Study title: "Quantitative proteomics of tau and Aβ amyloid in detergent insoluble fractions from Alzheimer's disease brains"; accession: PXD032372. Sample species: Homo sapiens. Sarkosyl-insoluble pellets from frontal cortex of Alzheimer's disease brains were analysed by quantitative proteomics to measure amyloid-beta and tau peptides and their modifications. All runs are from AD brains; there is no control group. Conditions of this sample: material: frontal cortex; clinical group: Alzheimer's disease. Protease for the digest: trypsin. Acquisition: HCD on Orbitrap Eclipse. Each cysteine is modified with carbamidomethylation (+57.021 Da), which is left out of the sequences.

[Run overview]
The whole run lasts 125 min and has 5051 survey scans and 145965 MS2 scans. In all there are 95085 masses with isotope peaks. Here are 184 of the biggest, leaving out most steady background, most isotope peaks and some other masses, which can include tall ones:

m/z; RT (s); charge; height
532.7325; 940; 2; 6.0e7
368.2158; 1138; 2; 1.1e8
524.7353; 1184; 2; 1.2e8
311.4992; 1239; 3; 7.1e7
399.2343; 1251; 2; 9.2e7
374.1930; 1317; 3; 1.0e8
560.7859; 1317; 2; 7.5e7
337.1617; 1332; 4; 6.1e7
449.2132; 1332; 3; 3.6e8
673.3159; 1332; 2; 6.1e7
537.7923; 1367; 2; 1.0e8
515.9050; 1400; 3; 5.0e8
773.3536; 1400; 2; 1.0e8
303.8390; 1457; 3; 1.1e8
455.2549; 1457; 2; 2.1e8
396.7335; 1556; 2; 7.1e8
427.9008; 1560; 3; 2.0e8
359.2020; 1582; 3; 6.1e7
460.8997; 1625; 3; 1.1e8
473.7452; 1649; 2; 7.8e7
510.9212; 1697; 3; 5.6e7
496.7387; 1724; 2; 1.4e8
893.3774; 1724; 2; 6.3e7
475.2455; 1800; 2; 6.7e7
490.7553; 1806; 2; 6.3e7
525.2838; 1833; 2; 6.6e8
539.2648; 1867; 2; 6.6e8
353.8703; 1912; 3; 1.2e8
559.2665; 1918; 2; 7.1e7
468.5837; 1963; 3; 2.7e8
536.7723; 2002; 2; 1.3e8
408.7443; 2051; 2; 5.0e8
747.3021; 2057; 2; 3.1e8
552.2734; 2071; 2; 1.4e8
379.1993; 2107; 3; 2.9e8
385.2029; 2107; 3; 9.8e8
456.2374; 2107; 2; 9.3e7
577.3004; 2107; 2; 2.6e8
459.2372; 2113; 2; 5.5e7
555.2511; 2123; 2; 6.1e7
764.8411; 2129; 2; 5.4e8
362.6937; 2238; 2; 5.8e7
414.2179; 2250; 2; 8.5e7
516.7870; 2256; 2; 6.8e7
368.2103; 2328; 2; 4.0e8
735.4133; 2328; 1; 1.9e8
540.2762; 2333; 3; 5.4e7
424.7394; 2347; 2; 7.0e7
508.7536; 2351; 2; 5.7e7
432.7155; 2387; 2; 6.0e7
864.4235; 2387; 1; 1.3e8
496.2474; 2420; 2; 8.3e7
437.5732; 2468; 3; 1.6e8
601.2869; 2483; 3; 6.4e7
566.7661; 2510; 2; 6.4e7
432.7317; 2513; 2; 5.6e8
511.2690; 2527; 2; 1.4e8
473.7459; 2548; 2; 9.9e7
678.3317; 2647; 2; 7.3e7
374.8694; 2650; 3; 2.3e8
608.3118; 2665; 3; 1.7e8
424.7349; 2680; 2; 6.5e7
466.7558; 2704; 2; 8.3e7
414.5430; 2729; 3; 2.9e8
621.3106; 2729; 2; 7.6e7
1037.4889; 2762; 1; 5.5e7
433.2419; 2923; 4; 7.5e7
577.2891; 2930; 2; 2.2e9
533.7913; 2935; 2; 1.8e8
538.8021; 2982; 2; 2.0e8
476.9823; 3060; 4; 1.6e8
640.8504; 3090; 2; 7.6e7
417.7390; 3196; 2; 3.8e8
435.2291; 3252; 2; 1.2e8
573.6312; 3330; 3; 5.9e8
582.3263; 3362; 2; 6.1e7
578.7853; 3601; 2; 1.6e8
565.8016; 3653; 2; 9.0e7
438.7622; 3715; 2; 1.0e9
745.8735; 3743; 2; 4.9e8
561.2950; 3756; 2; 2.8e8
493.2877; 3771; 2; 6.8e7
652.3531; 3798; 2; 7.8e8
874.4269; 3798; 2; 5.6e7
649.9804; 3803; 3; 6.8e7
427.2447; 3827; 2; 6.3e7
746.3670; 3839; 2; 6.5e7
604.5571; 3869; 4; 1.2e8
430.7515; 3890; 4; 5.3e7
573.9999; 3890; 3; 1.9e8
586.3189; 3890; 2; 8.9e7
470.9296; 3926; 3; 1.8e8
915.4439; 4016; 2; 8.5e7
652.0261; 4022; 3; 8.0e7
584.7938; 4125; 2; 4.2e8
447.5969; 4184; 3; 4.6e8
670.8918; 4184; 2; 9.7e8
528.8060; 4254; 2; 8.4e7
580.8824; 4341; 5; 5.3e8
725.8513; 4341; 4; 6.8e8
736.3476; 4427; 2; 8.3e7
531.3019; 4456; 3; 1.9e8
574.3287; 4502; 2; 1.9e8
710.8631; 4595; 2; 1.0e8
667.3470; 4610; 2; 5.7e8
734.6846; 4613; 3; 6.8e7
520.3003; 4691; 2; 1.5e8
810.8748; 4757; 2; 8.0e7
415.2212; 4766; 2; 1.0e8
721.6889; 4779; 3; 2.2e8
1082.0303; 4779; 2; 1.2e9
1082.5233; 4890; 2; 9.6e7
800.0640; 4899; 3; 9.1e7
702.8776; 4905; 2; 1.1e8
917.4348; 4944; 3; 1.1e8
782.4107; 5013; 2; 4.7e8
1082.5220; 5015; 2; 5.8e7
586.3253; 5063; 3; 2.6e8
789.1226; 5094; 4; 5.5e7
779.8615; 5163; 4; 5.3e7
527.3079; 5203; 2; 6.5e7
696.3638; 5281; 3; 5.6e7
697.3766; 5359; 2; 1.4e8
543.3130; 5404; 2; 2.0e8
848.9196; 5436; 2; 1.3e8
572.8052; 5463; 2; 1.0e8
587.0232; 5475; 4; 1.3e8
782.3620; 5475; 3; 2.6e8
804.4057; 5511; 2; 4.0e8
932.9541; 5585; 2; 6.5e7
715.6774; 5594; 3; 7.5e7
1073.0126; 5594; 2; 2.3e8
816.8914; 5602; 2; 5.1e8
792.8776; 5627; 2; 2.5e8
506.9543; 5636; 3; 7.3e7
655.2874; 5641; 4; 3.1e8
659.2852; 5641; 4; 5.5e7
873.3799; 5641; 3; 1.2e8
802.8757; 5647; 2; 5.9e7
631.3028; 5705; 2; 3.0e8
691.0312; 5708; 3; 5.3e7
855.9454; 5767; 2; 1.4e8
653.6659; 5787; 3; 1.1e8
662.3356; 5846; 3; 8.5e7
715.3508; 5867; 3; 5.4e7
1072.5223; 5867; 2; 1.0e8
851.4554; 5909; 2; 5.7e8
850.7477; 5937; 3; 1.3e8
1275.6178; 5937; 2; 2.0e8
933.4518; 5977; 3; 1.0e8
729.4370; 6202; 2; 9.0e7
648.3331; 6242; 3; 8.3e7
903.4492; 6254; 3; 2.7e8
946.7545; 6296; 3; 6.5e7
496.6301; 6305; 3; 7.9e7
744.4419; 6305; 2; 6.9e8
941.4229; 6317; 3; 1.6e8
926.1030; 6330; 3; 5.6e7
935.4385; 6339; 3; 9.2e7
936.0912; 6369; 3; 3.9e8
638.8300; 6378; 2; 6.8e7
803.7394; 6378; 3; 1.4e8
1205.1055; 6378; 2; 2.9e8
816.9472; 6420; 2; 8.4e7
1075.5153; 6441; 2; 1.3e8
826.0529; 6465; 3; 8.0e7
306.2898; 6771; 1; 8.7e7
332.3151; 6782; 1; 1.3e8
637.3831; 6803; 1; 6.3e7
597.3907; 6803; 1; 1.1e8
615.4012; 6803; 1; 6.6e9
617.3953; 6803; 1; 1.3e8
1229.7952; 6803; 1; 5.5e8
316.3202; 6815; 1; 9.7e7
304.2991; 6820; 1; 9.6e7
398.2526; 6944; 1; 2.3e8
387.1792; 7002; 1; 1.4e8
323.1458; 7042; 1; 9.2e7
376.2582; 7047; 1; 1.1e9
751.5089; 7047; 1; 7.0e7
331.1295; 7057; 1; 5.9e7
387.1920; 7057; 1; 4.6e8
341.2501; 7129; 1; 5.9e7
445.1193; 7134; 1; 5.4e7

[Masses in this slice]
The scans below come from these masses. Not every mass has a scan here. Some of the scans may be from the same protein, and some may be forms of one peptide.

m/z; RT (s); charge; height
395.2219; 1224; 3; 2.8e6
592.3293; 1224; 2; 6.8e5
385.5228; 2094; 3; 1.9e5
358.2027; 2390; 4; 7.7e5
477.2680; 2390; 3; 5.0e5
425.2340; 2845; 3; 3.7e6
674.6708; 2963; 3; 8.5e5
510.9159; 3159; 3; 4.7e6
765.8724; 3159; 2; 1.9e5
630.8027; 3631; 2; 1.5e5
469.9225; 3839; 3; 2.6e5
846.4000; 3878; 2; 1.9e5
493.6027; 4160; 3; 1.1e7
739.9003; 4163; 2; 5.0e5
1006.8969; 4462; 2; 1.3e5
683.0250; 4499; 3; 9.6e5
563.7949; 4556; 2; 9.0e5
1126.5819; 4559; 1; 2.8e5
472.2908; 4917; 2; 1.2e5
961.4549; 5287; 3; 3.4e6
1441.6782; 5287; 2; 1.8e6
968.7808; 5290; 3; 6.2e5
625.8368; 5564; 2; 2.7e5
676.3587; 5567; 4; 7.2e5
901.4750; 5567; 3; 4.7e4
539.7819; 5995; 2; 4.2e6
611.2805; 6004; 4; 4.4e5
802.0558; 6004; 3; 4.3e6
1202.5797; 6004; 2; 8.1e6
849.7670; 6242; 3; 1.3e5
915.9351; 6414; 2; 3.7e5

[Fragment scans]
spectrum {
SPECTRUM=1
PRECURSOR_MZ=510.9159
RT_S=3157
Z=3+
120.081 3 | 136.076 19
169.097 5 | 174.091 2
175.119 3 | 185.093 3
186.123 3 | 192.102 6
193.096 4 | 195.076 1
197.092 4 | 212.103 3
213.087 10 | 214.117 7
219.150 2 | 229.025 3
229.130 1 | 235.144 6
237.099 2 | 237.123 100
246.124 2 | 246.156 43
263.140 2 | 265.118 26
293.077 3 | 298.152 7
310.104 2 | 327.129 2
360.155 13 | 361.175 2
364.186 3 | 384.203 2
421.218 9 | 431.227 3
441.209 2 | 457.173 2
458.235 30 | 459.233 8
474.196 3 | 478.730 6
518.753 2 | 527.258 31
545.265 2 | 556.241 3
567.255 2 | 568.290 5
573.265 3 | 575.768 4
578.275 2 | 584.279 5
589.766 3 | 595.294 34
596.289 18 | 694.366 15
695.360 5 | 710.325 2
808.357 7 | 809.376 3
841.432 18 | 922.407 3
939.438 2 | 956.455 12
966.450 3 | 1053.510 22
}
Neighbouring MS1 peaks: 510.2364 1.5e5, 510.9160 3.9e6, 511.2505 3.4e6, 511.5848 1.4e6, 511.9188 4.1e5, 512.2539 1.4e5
Explained peaks:
  175.119 y1 +R
  246.156 y2 +A
  458.235 y4 +PD
  595.294 y5 +H
  298.152 y5^2+
  694.366 y6 +V
  841.432 y7 +F
  421.218 y7^2+
  956.455 y8 +D
  478.730 y8^2+
  1053.510 y9 +P
  527.258 y9^2+
  584.279 y10^2+ +N
  265.118 b2 +TY
  364.186 b3 +V
  229.130 y2-17
  441.209 y4-17
  939.438 y8-17
  575.768 y10-17^2+
  237.123 a2
  185.093 int. PD-28
  186.123 int. VN-28
  212.103 int. NP
  213.087 int. PD
  214.117 int. VN
  235.144 int. YV-28
  263.140 int. YV
  327.129 int. NPD
  360.155 int. PDF
  384.203 int. FVH
  474.196 int. NPDF
  120.081 immonium F
  136.076 immonium Y
Proposed sequence: TYVNPDFVHPDAR
Reliability: 99%
Next best: -

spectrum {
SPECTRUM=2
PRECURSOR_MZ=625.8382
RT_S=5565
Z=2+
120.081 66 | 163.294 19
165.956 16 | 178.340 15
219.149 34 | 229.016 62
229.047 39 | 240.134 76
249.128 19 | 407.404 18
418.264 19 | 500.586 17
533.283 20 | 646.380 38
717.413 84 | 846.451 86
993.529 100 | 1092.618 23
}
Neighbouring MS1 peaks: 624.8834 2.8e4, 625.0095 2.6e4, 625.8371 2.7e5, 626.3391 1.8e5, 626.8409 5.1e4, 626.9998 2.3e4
Explained peaks:
  418.264 y4
  533.283 y5 +D
  646.380 y6 +L
  717.413 y7 +A
  846.451 y8 +E
  993.529 y9 +F
  240.134 b3-18
  120.081 immonium F
Proposed sequence: ASVFEALDSALK
Reliability: 90%
Next best: -

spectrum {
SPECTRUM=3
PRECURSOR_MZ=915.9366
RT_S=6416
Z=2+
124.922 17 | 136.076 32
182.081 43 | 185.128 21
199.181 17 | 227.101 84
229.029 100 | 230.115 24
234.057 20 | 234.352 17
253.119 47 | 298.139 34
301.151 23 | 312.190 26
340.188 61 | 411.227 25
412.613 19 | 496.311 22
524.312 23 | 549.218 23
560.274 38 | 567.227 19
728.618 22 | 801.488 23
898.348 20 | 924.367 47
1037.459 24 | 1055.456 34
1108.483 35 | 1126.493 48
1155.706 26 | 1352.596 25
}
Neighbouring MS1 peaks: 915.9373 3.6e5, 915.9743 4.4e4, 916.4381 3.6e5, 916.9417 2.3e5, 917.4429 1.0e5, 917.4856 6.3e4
Explained peaks:
  182.081 y1 +Y
  253.119 y2 +A
  567.227 b5
  1055.456 b9
  1126.493 b10 +A
  1352.596 b12 +PE
  549.218 b5-18
  924.367 b8-18
  1108.483 b10-18
  298.139 int. APE
  340.188 int. PEI
  411.227 int. IAPE
  524.312 int. PEIIA
  560.274 int. PDYIA
  136.076 immonium Y
Proposed sequence: TFCGTPDYIAPEIIAY
Reliability: 90%
Next best: -

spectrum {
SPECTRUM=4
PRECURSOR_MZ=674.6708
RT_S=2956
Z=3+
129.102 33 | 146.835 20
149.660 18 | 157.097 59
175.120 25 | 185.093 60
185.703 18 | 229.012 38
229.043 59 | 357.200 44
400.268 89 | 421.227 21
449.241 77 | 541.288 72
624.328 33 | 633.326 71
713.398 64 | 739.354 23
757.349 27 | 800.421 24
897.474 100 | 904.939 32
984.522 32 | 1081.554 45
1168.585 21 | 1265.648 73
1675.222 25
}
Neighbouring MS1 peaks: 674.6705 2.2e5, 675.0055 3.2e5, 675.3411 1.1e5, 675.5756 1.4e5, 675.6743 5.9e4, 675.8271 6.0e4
Explained peaks:
  175.120 y1 +R
  400.268 y3 +PK
  713.398 y6 +PTD
  357.200 y6^2+
  800.421 y7 +S
  897.474 y8 +P
  449.241 y8^2+
  984.522 y9 +S
  1081.554 y10 +P
  541.288 y10^2+
  1168.585 y11 +S
  1265.648 y12 +P
  633.326 y12^2+
  757.349 b8
  624.328 y12-18^2+
  739.354 b8-18
  157.097 int. PS-28
  185.093 int. PS
Proposed sequence: MGPSSSPIPSPSPSPTDPKR
Reliability: 90%
Next best: -

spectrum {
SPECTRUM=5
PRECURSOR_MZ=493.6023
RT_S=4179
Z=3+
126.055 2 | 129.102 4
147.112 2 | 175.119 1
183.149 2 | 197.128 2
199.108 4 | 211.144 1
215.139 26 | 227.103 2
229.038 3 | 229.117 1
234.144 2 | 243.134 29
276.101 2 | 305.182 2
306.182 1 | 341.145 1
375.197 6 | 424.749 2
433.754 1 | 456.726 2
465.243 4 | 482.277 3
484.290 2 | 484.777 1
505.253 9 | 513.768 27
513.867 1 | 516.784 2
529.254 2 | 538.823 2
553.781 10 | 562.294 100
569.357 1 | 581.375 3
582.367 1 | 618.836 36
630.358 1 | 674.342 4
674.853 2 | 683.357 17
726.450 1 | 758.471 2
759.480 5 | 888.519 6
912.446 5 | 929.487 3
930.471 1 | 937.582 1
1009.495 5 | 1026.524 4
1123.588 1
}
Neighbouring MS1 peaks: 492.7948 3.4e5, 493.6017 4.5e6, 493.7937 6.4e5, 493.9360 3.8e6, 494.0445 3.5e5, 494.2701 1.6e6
Explained peaks:
  276.101 y2 +PC
  529.254 y4 +PR
  465.243 y7^2+ +PFR
  1026.524 y8 +P
  513.768 y8^2+
  1123.588 y9 +P
  562.294 y9^2+
  375.197 y9^3+
  618.836 y10^2+ +I
  683.357 y11^2+ +E
  243.134 b2 +LE
  912.446 y7-17
  456.726 y7-17^2+
  1009.495 y8-17
  505.253 y8-17^2+
  553.781 y9-17^2+
  215.139 a2
  183.149 int. IP-28
  211.144 int. IP
Proposed sequence: LEIPPPFRPRPC
Reliability: 99%
Next best: -

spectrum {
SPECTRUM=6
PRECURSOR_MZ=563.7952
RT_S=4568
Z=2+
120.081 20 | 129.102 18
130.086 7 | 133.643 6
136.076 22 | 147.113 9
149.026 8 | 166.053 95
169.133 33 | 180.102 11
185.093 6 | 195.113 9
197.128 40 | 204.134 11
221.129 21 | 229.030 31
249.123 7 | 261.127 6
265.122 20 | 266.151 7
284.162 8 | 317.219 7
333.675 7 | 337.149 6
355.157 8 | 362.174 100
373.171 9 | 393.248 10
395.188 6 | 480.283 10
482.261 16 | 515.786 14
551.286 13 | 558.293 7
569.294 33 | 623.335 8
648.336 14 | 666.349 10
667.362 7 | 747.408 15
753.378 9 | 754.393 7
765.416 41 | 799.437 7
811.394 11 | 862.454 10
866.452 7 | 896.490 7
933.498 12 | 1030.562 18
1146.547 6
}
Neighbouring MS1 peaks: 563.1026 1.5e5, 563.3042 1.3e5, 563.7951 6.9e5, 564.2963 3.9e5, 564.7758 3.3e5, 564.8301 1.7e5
Explained peaks:
  166.053 y1 +M[+15.9949]
  265.122 y2 +V
  362.174 y3 +P
  558.293 y5 +PV
  185.093 b2 +SP
  373.171 b4 +TS
  569.294 b6 +PV
  666.349 b7 +P
  765.416 b8 +V
  355.157 b4-18
  551.286 b6-18
  648.336 b7-18
  747.408 b8-18
  169.133 int. PV-28
  197.128 int. PV
  266.151 int. SPV-18
  284.162 int. SPV
  393.248 int. PVPV
  482.261 int. PTSPV
Proposed sequence: SPTSPVPVPVM[+15.9949]
Reliability: 99%
Next best: -

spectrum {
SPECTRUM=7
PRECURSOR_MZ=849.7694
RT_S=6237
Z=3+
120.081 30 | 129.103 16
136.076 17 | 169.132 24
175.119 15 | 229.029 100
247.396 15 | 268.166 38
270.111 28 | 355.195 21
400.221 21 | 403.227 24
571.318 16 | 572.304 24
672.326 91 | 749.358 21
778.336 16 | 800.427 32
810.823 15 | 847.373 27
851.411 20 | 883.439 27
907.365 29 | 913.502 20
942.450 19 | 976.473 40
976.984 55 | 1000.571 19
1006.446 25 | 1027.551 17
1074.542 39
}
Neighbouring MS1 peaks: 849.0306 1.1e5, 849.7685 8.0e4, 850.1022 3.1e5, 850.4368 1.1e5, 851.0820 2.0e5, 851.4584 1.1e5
Explained peaks:
  175.119 y1 +R
  403.227 y3 +VE
  672.326 y6 +PGD
  800.427 y7 +K
  913.502 y8 +L
  1027.551 y9 +N
  883.439 y15^2+
  976.473 y16^2+ +W
  1074.542 y18^2+ +PV
  400.221 b4
  268.166 b3-18
  120.081 immonium F
Proposed sequence: ATLNPVWN[+0.9840]ETFVFNLKPGDVER
Reliability: 75%
Next best: -

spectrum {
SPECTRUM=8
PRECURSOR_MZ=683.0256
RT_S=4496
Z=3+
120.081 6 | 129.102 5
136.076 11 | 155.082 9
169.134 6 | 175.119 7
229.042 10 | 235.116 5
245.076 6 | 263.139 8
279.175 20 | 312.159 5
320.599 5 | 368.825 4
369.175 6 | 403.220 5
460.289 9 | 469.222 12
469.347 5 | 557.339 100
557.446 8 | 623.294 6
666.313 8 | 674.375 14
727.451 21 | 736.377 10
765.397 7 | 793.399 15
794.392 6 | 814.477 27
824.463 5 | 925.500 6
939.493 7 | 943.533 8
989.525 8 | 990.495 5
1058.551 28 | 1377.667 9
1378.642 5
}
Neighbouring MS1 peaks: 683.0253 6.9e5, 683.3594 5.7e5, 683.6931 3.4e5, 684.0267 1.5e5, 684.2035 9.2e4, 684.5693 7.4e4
Explained peaks:
  175.119 y1 +R
  460.289 y4 +TAI
  557.339 y5 +P
  279.175 y5^2+
  727.451 y7 +GI
  814.477 y8 +S
  943.533 y9 +E
  1058.551 y10 +D
  469.222 b4
  235.116 b4^2+
  623.294 b6 +PG
  736.377 b7 +I
  793.399 b8 +G
  989.525 b10 +PV
  1377.667 b14
  794.392 b16^2+ +IP
  925.500 y9-18
  155.082 int. PG
  245.076 int. DE
  369.175 int. GPVD
  136.076 immonium Y
Proposed sequence: APHYPGIGPVDESGIPTAIR
Reliability: 99%
Next best: -

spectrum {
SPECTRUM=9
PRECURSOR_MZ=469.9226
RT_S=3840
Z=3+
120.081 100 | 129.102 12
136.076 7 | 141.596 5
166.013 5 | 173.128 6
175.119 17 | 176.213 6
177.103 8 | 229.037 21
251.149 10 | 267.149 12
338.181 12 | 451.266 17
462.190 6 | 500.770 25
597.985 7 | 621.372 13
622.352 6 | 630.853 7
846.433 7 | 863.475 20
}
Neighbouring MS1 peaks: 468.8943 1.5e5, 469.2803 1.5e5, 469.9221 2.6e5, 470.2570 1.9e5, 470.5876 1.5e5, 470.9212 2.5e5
Explained peaks:
  175.119 y1 +R
  338.181 y2 +Y
  451.266 y3 +I
  621.372 y5 +GI
  863.475 y7 +NQ
  500.770 y8^2+ +H
  630.853 y10^2+ +FL
  267.149 a2
  251.149 int. LH
  120.081 immonium F
  136.076 immonium Y
Proposed sequence: FFLHNQGIIYR
Reliability: 99%
Next best: -

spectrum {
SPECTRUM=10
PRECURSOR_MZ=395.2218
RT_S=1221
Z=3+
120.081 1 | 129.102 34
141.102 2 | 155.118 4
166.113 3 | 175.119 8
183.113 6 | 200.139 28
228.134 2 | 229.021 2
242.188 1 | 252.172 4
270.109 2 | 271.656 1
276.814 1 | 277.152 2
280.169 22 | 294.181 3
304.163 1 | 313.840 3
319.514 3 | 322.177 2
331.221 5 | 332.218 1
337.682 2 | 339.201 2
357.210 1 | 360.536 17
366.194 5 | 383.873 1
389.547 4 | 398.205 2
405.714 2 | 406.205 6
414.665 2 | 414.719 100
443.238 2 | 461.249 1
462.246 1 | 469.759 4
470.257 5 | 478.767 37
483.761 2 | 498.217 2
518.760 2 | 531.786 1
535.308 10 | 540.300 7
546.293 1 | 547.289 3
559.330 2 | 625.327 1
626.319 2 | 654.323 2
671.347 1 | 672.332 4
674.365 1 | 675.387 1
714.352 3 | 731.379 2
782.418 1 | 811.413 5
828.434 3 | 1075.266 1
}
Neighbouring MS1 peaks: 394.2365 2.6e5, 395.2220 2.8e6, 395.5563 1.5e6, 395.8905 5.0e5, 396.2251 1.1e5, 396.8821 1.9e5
Explained peaks:
  175.119 y1 +R
  331.221 y2 +R
  166.113 y2^2+
  559.330 y4 +VE
  280.169 y4^2+
  337.682 y5^2+ +D
  731.379 y6 +G
  366.194 y6^2+
  828.434 y7 +P
  414.719 y7^2+
  276.814 y7^3+
  478.767 y8^2+ +K
  319.514 y8^3+
  535.308 y9^2+ +L
  357.210 y9^3+
  228.134 b2 +NL
  625.327 b6
  443.238 y3-17
  271.656 y4-17^2+
  714.352 y6-17
  811.413 y7-17
  405.714 y7-18^2+
  406.205 y7-17^2+
  469.759 y8-18^2+
  470.257 y8-17^2+
  339.201 b3-17
  304.163 b6-18^2+
  200.139 a2
  389.547 precursor-17^3+
  242.188 int. LK
  270.109 int. PGD
  398.205 int. KPGD
  498.217 int. PGDVE
  654.323 int. PGDVER
Proposed sequence: NLKPGDVERR
Reliability: 99%
Next best: -

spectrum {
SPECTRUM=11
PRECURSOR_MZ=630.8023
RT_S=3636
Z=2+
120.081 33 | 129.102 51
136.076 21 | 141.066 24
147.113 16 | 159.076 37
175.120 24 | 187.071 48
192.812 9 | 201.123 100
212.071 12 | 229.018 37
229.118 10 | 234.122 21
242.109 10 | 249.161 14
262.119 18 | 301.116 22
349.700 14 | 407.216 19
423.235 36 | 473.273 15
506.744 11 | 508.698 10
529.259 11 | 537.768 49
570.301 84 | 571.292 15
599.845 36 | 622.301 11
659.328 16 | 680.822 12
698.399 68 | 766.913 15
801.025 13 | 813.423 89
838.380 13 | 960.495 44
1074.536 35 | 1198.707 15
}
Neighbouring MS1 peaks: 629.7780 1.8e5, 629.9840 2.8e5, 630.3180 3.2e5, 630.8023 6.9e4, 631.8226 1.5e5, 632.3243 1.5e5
Explained peaks:
  175.120 y1 +R
  423.235 y3 +FT
  570.301 y4 +F
  698.399 y5 +K
  349.700 y5^2+
  813.423 y6 +D
  407.216 y6^2+
  960.495 y7 +F
  1074.536 y8 +N
  537.768 y8^2+
  187.071 b2 +GE
  301.116 b3 +N
  838.380 b7
  529.259 y8-17^2+
  159.076 a2
  234.122 int. NF-28
  262.119 int. NF
  120.081 immonium F
Proposed sequence: GENFDKFFTR
Reliability: 99%
Next best: -

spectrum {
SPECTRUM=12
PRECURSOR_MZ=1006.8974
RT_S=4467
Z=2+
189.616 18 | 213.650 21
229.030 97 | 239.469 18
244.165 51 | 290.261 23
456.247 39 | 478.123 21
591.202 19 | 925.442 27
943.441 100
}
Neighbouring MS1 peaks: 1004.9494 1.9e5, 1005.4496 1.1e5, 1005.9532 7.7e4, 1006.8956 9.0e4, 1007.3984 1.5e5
Explained peaks:
  244.165 y2 +PK
  456.247 y4 +PD
  478.123 b4
  591.202 b5 +L
Proposed sequence: SCDDLLNDDCDSFPDPK
Reliability: 90%
Next best: -

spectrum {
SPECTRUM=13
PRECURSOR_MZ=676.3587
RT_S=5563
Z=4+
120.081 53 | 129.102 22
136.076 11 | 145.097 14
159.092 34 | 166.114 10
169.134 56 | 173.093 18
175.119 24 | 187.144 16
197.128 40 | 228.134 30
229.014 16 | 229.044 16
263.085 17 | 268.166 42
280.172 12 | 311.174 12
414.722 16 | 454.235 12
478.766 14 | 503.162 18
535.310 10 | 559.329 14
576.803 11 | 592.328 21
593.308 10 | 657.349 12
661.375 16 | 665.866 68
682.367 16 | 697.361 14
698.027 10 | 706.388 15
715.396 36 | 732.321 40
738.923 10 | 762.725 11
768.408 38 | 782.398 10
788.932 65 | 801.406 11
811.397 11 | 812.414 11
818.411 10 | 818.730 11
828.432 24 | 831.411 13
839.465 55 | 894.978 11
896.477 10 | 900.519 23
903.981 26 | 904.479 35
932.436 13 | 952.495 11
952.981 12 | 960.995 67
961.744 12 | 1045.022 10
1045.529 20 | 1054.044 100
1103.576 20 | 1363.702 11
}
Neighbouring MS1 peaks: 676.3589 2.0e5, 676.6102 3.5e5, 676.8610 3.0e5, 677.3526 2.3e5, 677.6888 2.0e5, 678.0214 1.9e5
Relative to scan 10, this peptide measures about 1518.76 Da heavier. Recurring here: that scan's y1, y2^2+, y4, y4^2+, y7, y7^2+, y8^2+ and y9^2+.
Explained peaks:
  175.119 y1 +R
  166.114 y2^2+ +R
  559.329 y4 +VE
  280.172 y4^2+
  828.432 y7 +PGD
  414.722 y7^2+
  478.766 y8^2+ +K
  535.310 y9^2+ +L
  592.328 y10^2+ +N
  665.866 y11^2+ +F
  715.396 y12^2+ +V
  788.932 y13^2+ +F
  839.465 y14^2+ +T
  903.981 y15^2+ +E
  960.995 y16^2+ +N
  1054.044 y17^2+ +W
  1103.576 y18^2+ +V
  768.408 y19^3+ +P
  173.093 b2 +AT
  896.477 b8
  811.397 y7-17
  657.349 y11-17^2+
  706.388 y12-18^2+
  894.978 y15-18^2+
  952.495 y16-17^2+
  1045.022 y17-18^2+
  1045.529 y17-17^2+
  268.166 b3-18
  145.097 a2
  169.134 int. PV-28
  197.128 int. PV
  228.134 int. LN
  311.174 int. NPV
  120.081 immonium F
  159.092 immonium W
  904.479 y15^2+ iso1
Proposed sequence: ATLNPVWNETFVFNLKPGDVERR
Reliability: 99%
Next best: -

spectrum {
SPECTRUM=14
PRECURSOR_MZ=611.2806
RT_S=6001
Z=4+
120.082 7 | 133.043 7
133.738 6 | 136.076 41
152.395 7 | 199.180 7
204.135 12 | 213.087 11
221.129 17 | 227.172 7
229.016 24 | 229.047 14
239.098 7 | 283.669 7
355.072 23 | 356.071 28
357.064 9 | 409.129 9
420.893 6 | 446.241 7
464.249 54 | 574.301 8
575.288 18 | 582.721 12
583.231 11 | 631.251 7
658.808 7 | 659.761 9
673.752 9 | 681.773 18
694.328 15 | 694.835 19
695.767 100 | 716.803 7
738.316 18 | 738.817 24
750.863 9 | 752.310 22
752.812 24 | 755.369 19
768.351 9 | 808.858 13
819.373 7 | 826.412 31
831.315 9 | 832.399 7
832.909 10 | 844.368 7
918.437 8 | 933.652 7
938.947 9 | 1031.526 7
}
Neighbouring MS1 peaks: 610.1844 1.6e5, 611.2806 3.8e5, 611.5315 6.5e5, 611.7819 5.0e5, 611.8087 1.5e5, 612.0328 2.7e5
Explained peaks:
  204.135 y2 +GK
  464.249 y4 +PY
  755.369 y6 +YQ
  826.412 y7 +A
  658.808 y11^2+
  694.328 y12^2+ +A
  750.863 y13^2+ +I
  832.399 y14^2+ +Y
  575.288 y5-17
  221.129 a2
  120.082 immonium F
  133.043 immonium C(cam)
  136.076 immonium Y
  694.835 y12^2+ iso1
Proposed sequence: TFCGTPDYIAPEIIAYQPYGK + a calcium ion in place of two protons (+37.947 Da) (site open)
Reliability: 40%
Next best: -

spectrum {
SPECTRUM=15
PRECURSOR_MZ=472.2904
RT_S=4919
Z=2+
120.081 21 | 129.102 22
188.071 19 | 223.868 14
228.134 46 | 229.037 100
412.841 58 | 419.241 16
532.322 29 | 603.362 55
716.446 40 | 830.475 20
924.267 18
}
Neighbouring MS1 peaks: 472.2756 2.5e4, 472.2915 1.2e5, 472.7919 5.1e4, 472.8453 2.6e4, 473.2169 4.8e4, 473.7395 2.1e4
Explained peaks:
  419.241 y3 +FPR
  532.322 y4 +L
  603.362 y5 +A
  716.446 y6 +L
  228.134 b2 +LN
  120.081 immonium F
Proposed sequence: LNLALFPR
Reliability: 99%
Next best: -

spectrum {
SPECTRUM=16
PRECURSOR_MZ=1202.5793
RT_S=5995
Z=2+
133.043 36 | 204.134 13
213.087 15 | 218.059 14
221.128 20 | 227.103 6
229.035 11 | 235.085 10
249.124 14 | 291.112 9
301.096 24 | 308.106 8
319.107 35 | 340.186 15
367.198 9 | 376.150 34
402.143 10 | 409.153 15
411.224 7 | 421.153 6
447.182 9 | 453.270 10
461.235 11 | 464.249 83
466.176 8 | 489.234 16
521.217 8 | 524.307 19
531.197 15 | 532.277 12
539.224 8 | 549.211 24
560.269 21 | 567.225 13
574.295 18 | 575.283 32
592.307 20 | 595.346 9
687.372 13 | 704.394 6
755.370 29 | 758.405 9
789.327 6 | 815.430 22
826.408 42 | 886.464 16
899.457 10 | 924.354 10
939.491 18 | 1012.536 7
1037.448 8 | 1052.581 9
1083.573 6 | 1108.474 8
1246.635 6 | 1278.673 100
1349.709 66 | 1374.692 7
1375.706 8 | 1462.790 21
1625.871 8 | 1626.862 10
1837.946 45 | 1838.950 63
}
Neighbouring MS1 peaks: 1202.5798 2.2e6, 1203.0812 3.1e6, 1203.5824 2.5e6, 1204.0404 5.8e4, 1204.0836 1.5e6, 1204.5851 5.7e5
Relative to scan 3, this peptide measures about 573.29 Da heavier. Recurring here: scan 3's b5. Shifted by that mass: that scan's y1 to 755.370 (y6 here), y2 to 826.408 (y7 here).
Explained peaks:
  204.134 y2 +GK
  367.198 y3 +Y
  464.249 y4 +P
  592.307 y5 +Q
  755.370 y6 +Y
  826.408 y7 +A
  939.491 y8 +I
  1052.581 y9 +I
  1278.673 y11 +PE
  1349.709 y12 +A
  1462.790 y13 +I
  1625.871 y14 +Y
  1837.946 y16 +PD
  249.124 b2 +TF
  409.153 b3 +C
  466.176 b4 +G
  567.225 b5 +T
  575.283 y5-17
  549.211 b5-18
  924.354 b8-18
  1037.448 b9-18
  1108.474 b10-18
  221.128 a2
  539.224 a5
  213.087 int. PD
  218.059 int. CG
  227.103 int. PE
  301.096 int. CGT-18
  308.106 int. FC
  319.107 int. CGT
  340.186 int. PEI
  376.150 int. PDY
  411.224 int. IAPE
  453.270 int. PEII
  489.234 int. PDYI
  524.307 int. PEIIA
  560.269 int. PDYIA
  687.372 int. PEIIAY
  133.043 immonium C(cam)
  1626.862 y14 iso1
  1838.950 y16 iso1
Proposed sequence: TFCGTPDYIAPEIIAYQPYGK
Reliability: 99%
Next best: -

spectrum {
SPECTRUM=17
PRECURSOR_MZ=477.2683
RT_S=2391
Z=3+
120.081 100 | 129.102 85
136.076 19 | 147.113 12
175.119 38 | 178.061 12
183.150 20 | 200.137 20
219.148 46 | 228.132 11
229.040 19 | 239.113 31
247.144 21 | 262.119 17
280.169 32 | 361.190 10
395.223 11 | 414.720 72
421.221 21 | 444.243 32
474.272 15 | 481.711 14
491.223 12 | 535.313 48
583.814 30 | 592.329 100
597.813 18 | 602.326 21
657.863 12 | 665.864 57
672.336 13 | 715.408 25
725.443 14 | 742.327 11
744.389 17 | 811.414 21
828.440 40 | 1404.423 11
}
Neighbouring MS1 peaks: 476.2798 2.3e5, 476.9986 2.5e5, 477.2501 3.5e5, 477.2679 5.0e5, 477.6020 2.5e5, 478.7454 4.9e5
Compared with scan 10, the neutral mass is about 246.14 Da heavier. Shared peaks include that scan's y1, y4^2+, y7, y7^2+ and y9^2+. Moved by the same mass: that scan's b2 to 474.272 (b4 here).
Explained peaks:
  175.119 y1 +R
  280.169 y4^2+ +VER
  828.440 y7 +PGD
  414.720 y7^2+
  535.313 y9^2+ +LK
  592.329 y10^2+ +N
  395.223 y10^3+
  665.864 y11^2+ +F
  444.243 y11^3+
  247.144 b2 +VF
  361.190 b3 +N
  474.272 b4 +L
  811.414 y7-17
  583.814 y10-17^2+
  219.148 a2
  262.119 int. FN
  120.081 immonium F
Proposed sequence: VFNLKPGDVERR
Reliability: 99%
Next best: -

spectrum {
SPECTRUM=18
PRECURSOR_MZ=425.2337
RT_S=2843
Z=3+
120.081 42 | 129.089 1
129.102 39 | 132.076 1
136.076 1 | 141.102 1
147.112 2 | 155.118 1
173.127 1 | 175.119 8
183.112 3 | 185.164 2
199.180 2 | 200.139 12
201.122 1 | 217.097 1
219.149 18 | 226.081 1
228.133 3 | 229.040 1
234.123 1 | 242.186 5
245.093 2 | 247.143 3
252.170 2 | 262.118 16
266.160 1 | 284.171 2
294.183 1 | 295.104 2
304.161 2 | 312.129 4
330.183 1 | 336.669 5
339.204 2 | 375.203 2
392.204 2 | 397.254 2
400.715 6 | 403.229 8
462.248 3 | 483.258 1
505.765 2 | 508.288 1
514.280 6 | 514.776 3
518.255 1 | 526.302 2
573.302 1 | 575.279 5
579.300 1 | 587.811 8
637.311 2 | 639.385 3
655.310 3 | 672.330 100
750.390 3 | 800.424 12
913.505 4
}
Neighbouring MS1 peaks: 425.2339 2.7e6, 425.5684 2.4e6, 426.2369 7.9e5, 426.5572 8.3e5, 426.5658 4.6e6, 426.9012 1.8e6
Compared with scan 17, this peptide measures about 156.10 Da lighter. Shared peaks include scan 17's b2 and y1. Shifted by that mass, divided by the ion's charge: scan 17's y7 to 672.330 (y6 here), y7^2+ to 336.669 (y6^2+ here), y10^2+ to 514.280 (y9^2+ here), y11^2+ to 587.811 (y10^2+ here).
Explained peaks:
  175.119 y1 +R
  304.161 y2 +E
  403.229 y3 +V
  518.255 y4 +D
  575.279 y5 +G
  672.330 y6 +P
  336.669 y6^2+
  800.424 y7 +K
  400.715 y7^2+
  913.505 y8 +L
  514.280 y9^2+ +N
  587.811 y10^2+ +F
  247.143 b2 +VF
  655.310 y6-17
  392.204 y7-17^2+
  505.765 y9-17^2+
  579.300 y10-17^2+
  219.149 a2
  200.139 int. NL-28
  228.133 int. NL
  234.123 int. FN-28
  242.186 int. LK
  262.118 int. FN
  375.203 int. FNL
  120.081 immonium F
Proposed sequence: VFNLKPGDVER
Reliability: 99%
Next best: -

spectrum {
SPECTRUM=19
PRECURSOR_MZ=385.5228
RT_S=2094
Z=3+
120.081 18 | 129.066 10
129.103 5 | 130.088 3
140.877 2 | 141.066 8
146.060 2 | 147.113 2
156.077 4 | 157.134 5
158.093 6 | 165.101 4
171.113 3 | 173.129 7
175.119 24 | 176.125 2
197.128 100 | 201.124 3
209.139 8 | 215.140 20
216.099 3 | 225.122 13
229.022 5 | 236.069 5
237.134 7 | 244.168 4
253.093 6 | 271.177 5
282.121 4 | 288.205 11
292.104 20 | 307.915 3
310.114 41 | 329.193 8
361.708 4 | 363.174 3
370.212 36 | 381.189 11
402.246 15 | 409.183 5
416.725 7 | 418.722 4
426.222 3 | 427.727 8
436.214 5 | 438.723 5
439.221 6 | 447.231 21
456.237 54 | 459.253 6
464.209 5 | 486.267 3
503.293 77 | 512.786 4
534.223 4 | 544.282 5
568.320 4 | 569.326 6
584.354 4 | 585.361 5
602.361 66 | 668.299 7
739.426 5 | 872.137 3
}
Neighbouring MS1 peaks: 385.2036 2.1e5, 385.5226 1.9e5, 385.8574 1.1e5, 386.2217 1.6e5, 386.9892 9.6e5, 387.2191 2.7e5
Explained peaks:
  175.119 y1 +R
  329.193 y3 +PG
  165.101 y3^2+
  544.282 y6 +GAS
  464.209 b3 +RCF
  668.299 b5 +FG
  158.093 y1-17
  436.214 a3
  120.081 immonium F
Proposed sequence: RCFFGASPGR
Reliability: 90%
Next best: -
Probably co-isolated: ELGDHVTNLR/3 at m/z 385.20, with y2 288.205, y3 402.246, y4 503.293, y5 602.361, y6 739.426

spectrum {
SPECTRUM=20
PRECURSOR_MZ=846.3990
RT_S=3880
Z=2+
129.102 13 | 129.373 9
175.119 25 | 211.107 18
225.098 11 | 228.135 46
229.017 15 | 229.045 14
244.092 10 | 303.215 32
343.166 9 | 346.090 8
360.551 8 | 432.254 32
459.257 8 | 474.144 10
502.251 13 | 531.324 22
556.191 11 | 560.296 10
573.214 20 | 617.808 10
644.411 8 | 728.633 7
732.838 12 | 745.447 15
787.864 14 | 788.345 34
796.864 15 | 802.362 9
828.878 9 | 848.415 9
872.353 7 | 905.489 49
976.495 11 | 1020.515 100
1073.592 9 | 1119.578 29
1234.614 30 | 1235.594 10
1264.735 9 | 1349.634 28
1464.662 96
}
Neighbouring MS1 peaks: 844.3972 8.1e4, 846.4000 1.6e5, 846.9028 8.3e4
Explained peaks:
  175.119 y1 +R
  303.215 y2 +K
  432.254 y3 +E
  531.324 y4 +V
  644.411 y5 +L
  745.447 y6 +T
  905.489 y7 +C
  1020.515 y8 +D
  1119.578 y9 +V
  560.296 y9^2+
  1234.614 y10 +D
  617.808 y10^2+
  1349.634 y11 +D
  1464.662 y12 +D
  732.838 y12^2+
  796.864 y13^2+ +Q
  228.135 b2 +VQ
  343.166 b3 +D
  573.214 b5 +DD
  502.251 y8-17^2+
  787.864 y13-18^2+
  788.345 y13-17^2+
  211.107 b2-17
  556.191 b5-17
  244.092 int. QD
  346.090 int. DDD
  474.144 int. QDDD
Proposed sequence: VQDDDVDCTLVEKR
Reliability: 99%
Next best: -

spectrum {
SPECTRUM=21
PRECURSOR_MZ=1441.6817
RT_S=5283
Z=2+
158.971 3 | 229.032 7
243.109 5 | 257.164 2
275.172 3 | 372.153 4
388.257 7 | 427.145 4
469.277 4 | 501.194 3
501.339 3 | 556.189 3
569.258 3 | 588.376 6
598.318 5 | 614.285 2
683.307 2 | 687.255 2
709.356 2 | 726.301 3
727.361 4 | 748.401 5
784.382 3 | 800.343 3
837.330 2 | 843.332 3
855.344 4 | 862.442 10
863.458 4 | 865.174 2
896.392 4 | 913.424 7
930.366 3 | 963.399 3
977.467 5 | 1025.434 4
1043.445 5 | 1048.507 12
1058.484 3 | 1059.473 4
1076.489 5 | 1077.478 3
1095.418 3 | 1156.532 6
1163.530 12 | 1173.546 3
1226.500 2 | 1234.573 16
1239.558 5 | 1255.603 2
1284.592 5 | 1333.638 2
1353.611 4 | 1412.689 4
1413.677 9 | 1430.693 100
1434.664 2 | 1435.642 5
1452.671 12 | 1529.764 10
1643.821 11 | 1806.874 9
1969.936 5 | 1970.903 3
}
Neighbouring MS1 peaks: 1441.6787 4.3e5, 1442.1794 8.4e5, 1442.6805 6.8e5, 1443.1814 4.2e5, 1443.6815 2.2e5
Explained peaks:
  275.172 y2 +QK
  388.257 y3 +L
  501.339 y4 +L
  588.376 y5 +S
  748.401 y6 +C
  862.442 y7 +N
  977.467 y8 +D
  1048.507 y9 +A
  1163.530 y10 +D
  1234.573 y11 +A
  1333.638 y12 +V
  1430.693 y13 +P
  1529.764 y14 +V
  1643.821 y15 +N
  1806.874 y16 +Y
  1969.936 y17 +Y
  469.277 b4
  598.318 b5 +E
  727.361 b6 +E
  784.382 b7 +G
  913.424 b8 +E
  1076.489 b9 +Y
  1239.558 b10 +Y
  1353.611 b11 +N
  1452.671 b12 +V
  1412.689 y13-18
  1413.677 y13-17
  709.356 b6-18
  896.392 b8-17
  1058.484 b9-18
  1059.473 b9-17
  1434.664 b12-18
  1435.642 b12-17
  243.109 int. NQ
  372.153 int. NQE
  501.194 int. NQEE
  569.258 int. PVADAD
Proposed sequence: LLNQEEGEYYNVPVADADNCSLLQK
Reliability: 99%
Next best: -

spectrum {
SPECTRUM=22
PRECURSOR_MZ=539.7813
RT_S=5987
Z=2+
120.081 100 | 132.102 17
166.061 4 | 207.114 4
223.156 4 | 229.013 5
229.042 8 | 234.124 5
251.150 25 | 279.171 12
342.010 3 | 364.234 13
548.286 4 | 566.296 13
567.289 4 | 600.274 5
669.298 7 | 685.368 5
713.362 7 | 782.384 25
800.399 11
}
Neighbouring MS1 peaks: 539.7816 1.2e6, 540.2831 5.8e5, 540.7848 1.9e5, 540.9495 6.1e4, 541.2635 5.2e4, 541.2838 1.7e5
Explained peaks:
  132.102 y1 +L
  279.171 y2 +F
  251.150 b2 +LH
  364.234 b3 +I
  566.296 b5 +SD
  713.362 b6 +F
  800.399 b7 +S
  548.286 b5-18
  782.384 b7-18
  223.156 a2
  685.368 a6
  120.081 immonium F
Proposed sequence: LHISDFSFL
Reliability: 99%
Next best: -

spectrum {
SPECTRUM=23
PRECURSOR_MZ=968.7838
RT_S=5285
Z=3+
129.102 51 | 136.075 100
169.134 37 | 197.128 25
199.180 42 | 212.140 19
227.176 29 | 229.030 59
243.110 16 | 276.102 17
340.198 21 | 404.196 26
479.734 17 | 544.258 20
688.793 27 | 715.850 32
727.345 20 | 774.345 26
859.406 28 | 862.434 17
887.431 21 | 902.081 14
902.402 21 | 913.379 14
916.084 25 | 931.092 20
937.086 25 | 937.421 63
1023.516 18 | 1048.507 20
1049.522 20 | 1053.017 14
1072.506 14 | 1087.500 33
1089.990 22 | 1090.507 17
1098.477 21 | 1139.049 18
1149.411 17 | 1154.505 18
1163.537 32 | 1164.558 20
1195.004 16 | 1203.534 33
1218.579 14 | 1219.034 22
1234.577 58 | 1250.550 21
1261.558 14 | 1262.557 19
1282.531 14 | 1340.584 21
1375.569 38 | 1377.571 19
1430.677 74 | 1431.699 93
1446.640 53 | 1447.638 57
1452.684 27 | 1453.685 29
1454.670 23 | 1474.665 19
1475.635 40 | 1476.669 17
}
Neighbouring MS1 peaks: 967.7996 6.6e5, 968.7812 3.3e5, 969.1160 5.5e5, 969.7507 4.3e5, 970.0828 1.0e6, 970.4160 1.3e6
Explained peaks:
  862.434 y7
  1048.507 y9 +AD
  1163.537 y10 +D
  1234.577 y11 +A
  1430.677 y13 +PV
  715.850 y13^2+
  931.092 y24^3+
  227.176 b2 +LL
  1098.477 b9
  1261.558 b10 +Y
  1375.569 b11 +N
  1474.665 b12 +V
  129.102 y1-18
  199.180 a2
  136.075 immonium Y
  1262.557 b10 iso1
Proposed sequence: LLNQEEGEYYNVPVADADNCSLLQK + a sodium ion in place of a proton (+21.982 Da) (site open)
Reliability: 40%
Next best: -

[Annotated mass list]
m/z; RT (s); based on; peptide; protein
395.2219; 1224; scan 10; NLKPGDVERR; PRKCG
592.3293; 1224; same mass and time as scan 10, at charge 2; NLKPGDVERR; PRKCG
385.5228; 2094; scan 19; RCFFGASPGR; PRKCG
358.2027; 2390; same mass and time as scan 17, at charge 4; VFNLKPGDVERR; PRKCG
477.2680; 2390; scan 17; VFNLKPGDVERR; PRKCG
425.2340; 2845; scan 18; VFNLKPGDVER; PRKCG
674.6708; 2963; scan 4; MGPSSSPIPSPSPSPTDPKR; PRKCG
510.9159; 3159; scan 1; TYVNPDFVHPDAR; PRKCG
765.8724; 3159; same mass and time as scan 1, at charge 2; TYVNPDFVHPDAR; PRKCG
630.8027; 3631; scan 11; GENFDKFFTR; PRKCG
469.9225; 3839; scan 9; FFLHNQGIIYR; PRKCG
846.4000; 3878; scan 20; VQDDDVDCTLVEKR; PRKCG
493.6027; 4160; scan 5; LEIPPPFRPRPC; PRKCG
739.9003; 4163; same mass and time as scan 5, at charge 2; LEIPPPFRPRPC; PRKCG
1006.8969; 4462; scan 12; SCDDLLNDDCDSFPDPK; SORBS2
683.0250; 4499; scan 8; APHYPGIGPVDESGIPTAIR; SORBS2
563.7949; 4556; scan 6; SPTSPVPVPVM[+15.9949]; PRKCG
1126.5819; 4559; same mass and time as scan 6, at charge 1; SPTSPVPVPVM[+15.9949]; PRKCG
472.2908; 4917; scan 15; LNLALFPR; LRRTM3
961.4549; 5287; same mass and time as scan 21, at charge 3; LLNQEEGEYYNVPVADADNCSLLQK; PRKCG
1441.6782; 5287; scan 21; LLNQEEGEYYNVPVADADNCSLLQK; PRKCG
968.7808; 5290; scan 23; LLNQEEGEYYNVPVADADNCSLLQK plus a sodium ion in place of a proton (+21.982 Da), site not determined (only a guess); PRKCG, if the peptide is right
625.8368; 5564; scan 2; ASVFEALDSALK; SORBS2
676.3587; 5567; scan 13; ATLNPVWNETFVFNLKPGDVERR; PRKCG
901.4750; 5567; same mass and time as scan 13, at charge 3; ATLNPVWNETFVFNLKPGDVERR; PRKCG
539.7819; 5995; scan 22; LHISDFSFL; PRKCG
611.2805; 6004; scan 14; TFCGTPDYIAPEIIAYQPYGK plus a calcium ion in place of two protons (+37.947 Da), site not determined (only a guess); PRKCG (or a close relative), if the peptide is right
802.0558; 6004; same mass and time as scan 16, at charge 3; TFCGTPDYIAPEIIAYQPYGK; PRKCG (or a close relative)
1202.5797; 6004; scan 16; TFCGTPDYIAPEIIAYQPYGK; PRKCG (or a close relative)
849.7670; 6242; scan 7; ATLNPVWN[+0.9840]ETFVFNLKPGDVER (uncertain); PRKCG, if the peptide is right
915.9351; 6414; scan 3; TFCGTPDYIAPEIIAY; PRKCG (or a close relative)

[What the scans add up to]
- Scans 1, 3, 4, 5, 6, 9, 10, 11, 13, 16, 17, 18, 19, 20, 21 and 22: 16 peptides of Protein kinase C gamma type (PRKCG, P05129). These scans cover residues 217-239, 277-301, 317-354, 388-401, 469-479, 514-534, 625-636, 640-649 and 674-697 of its 697 residues. 2 of the peptides could also come from a close relative. Scans 7, 14 and 23 may belong here too.
- Scans 2, 8 and 12: 3 peptides of Sorbin and SH3 domain-containing protein 2 (SORBS2, O94875). These scans cover residues 69-88, 383-399 and 725-736 of its 1100 residues.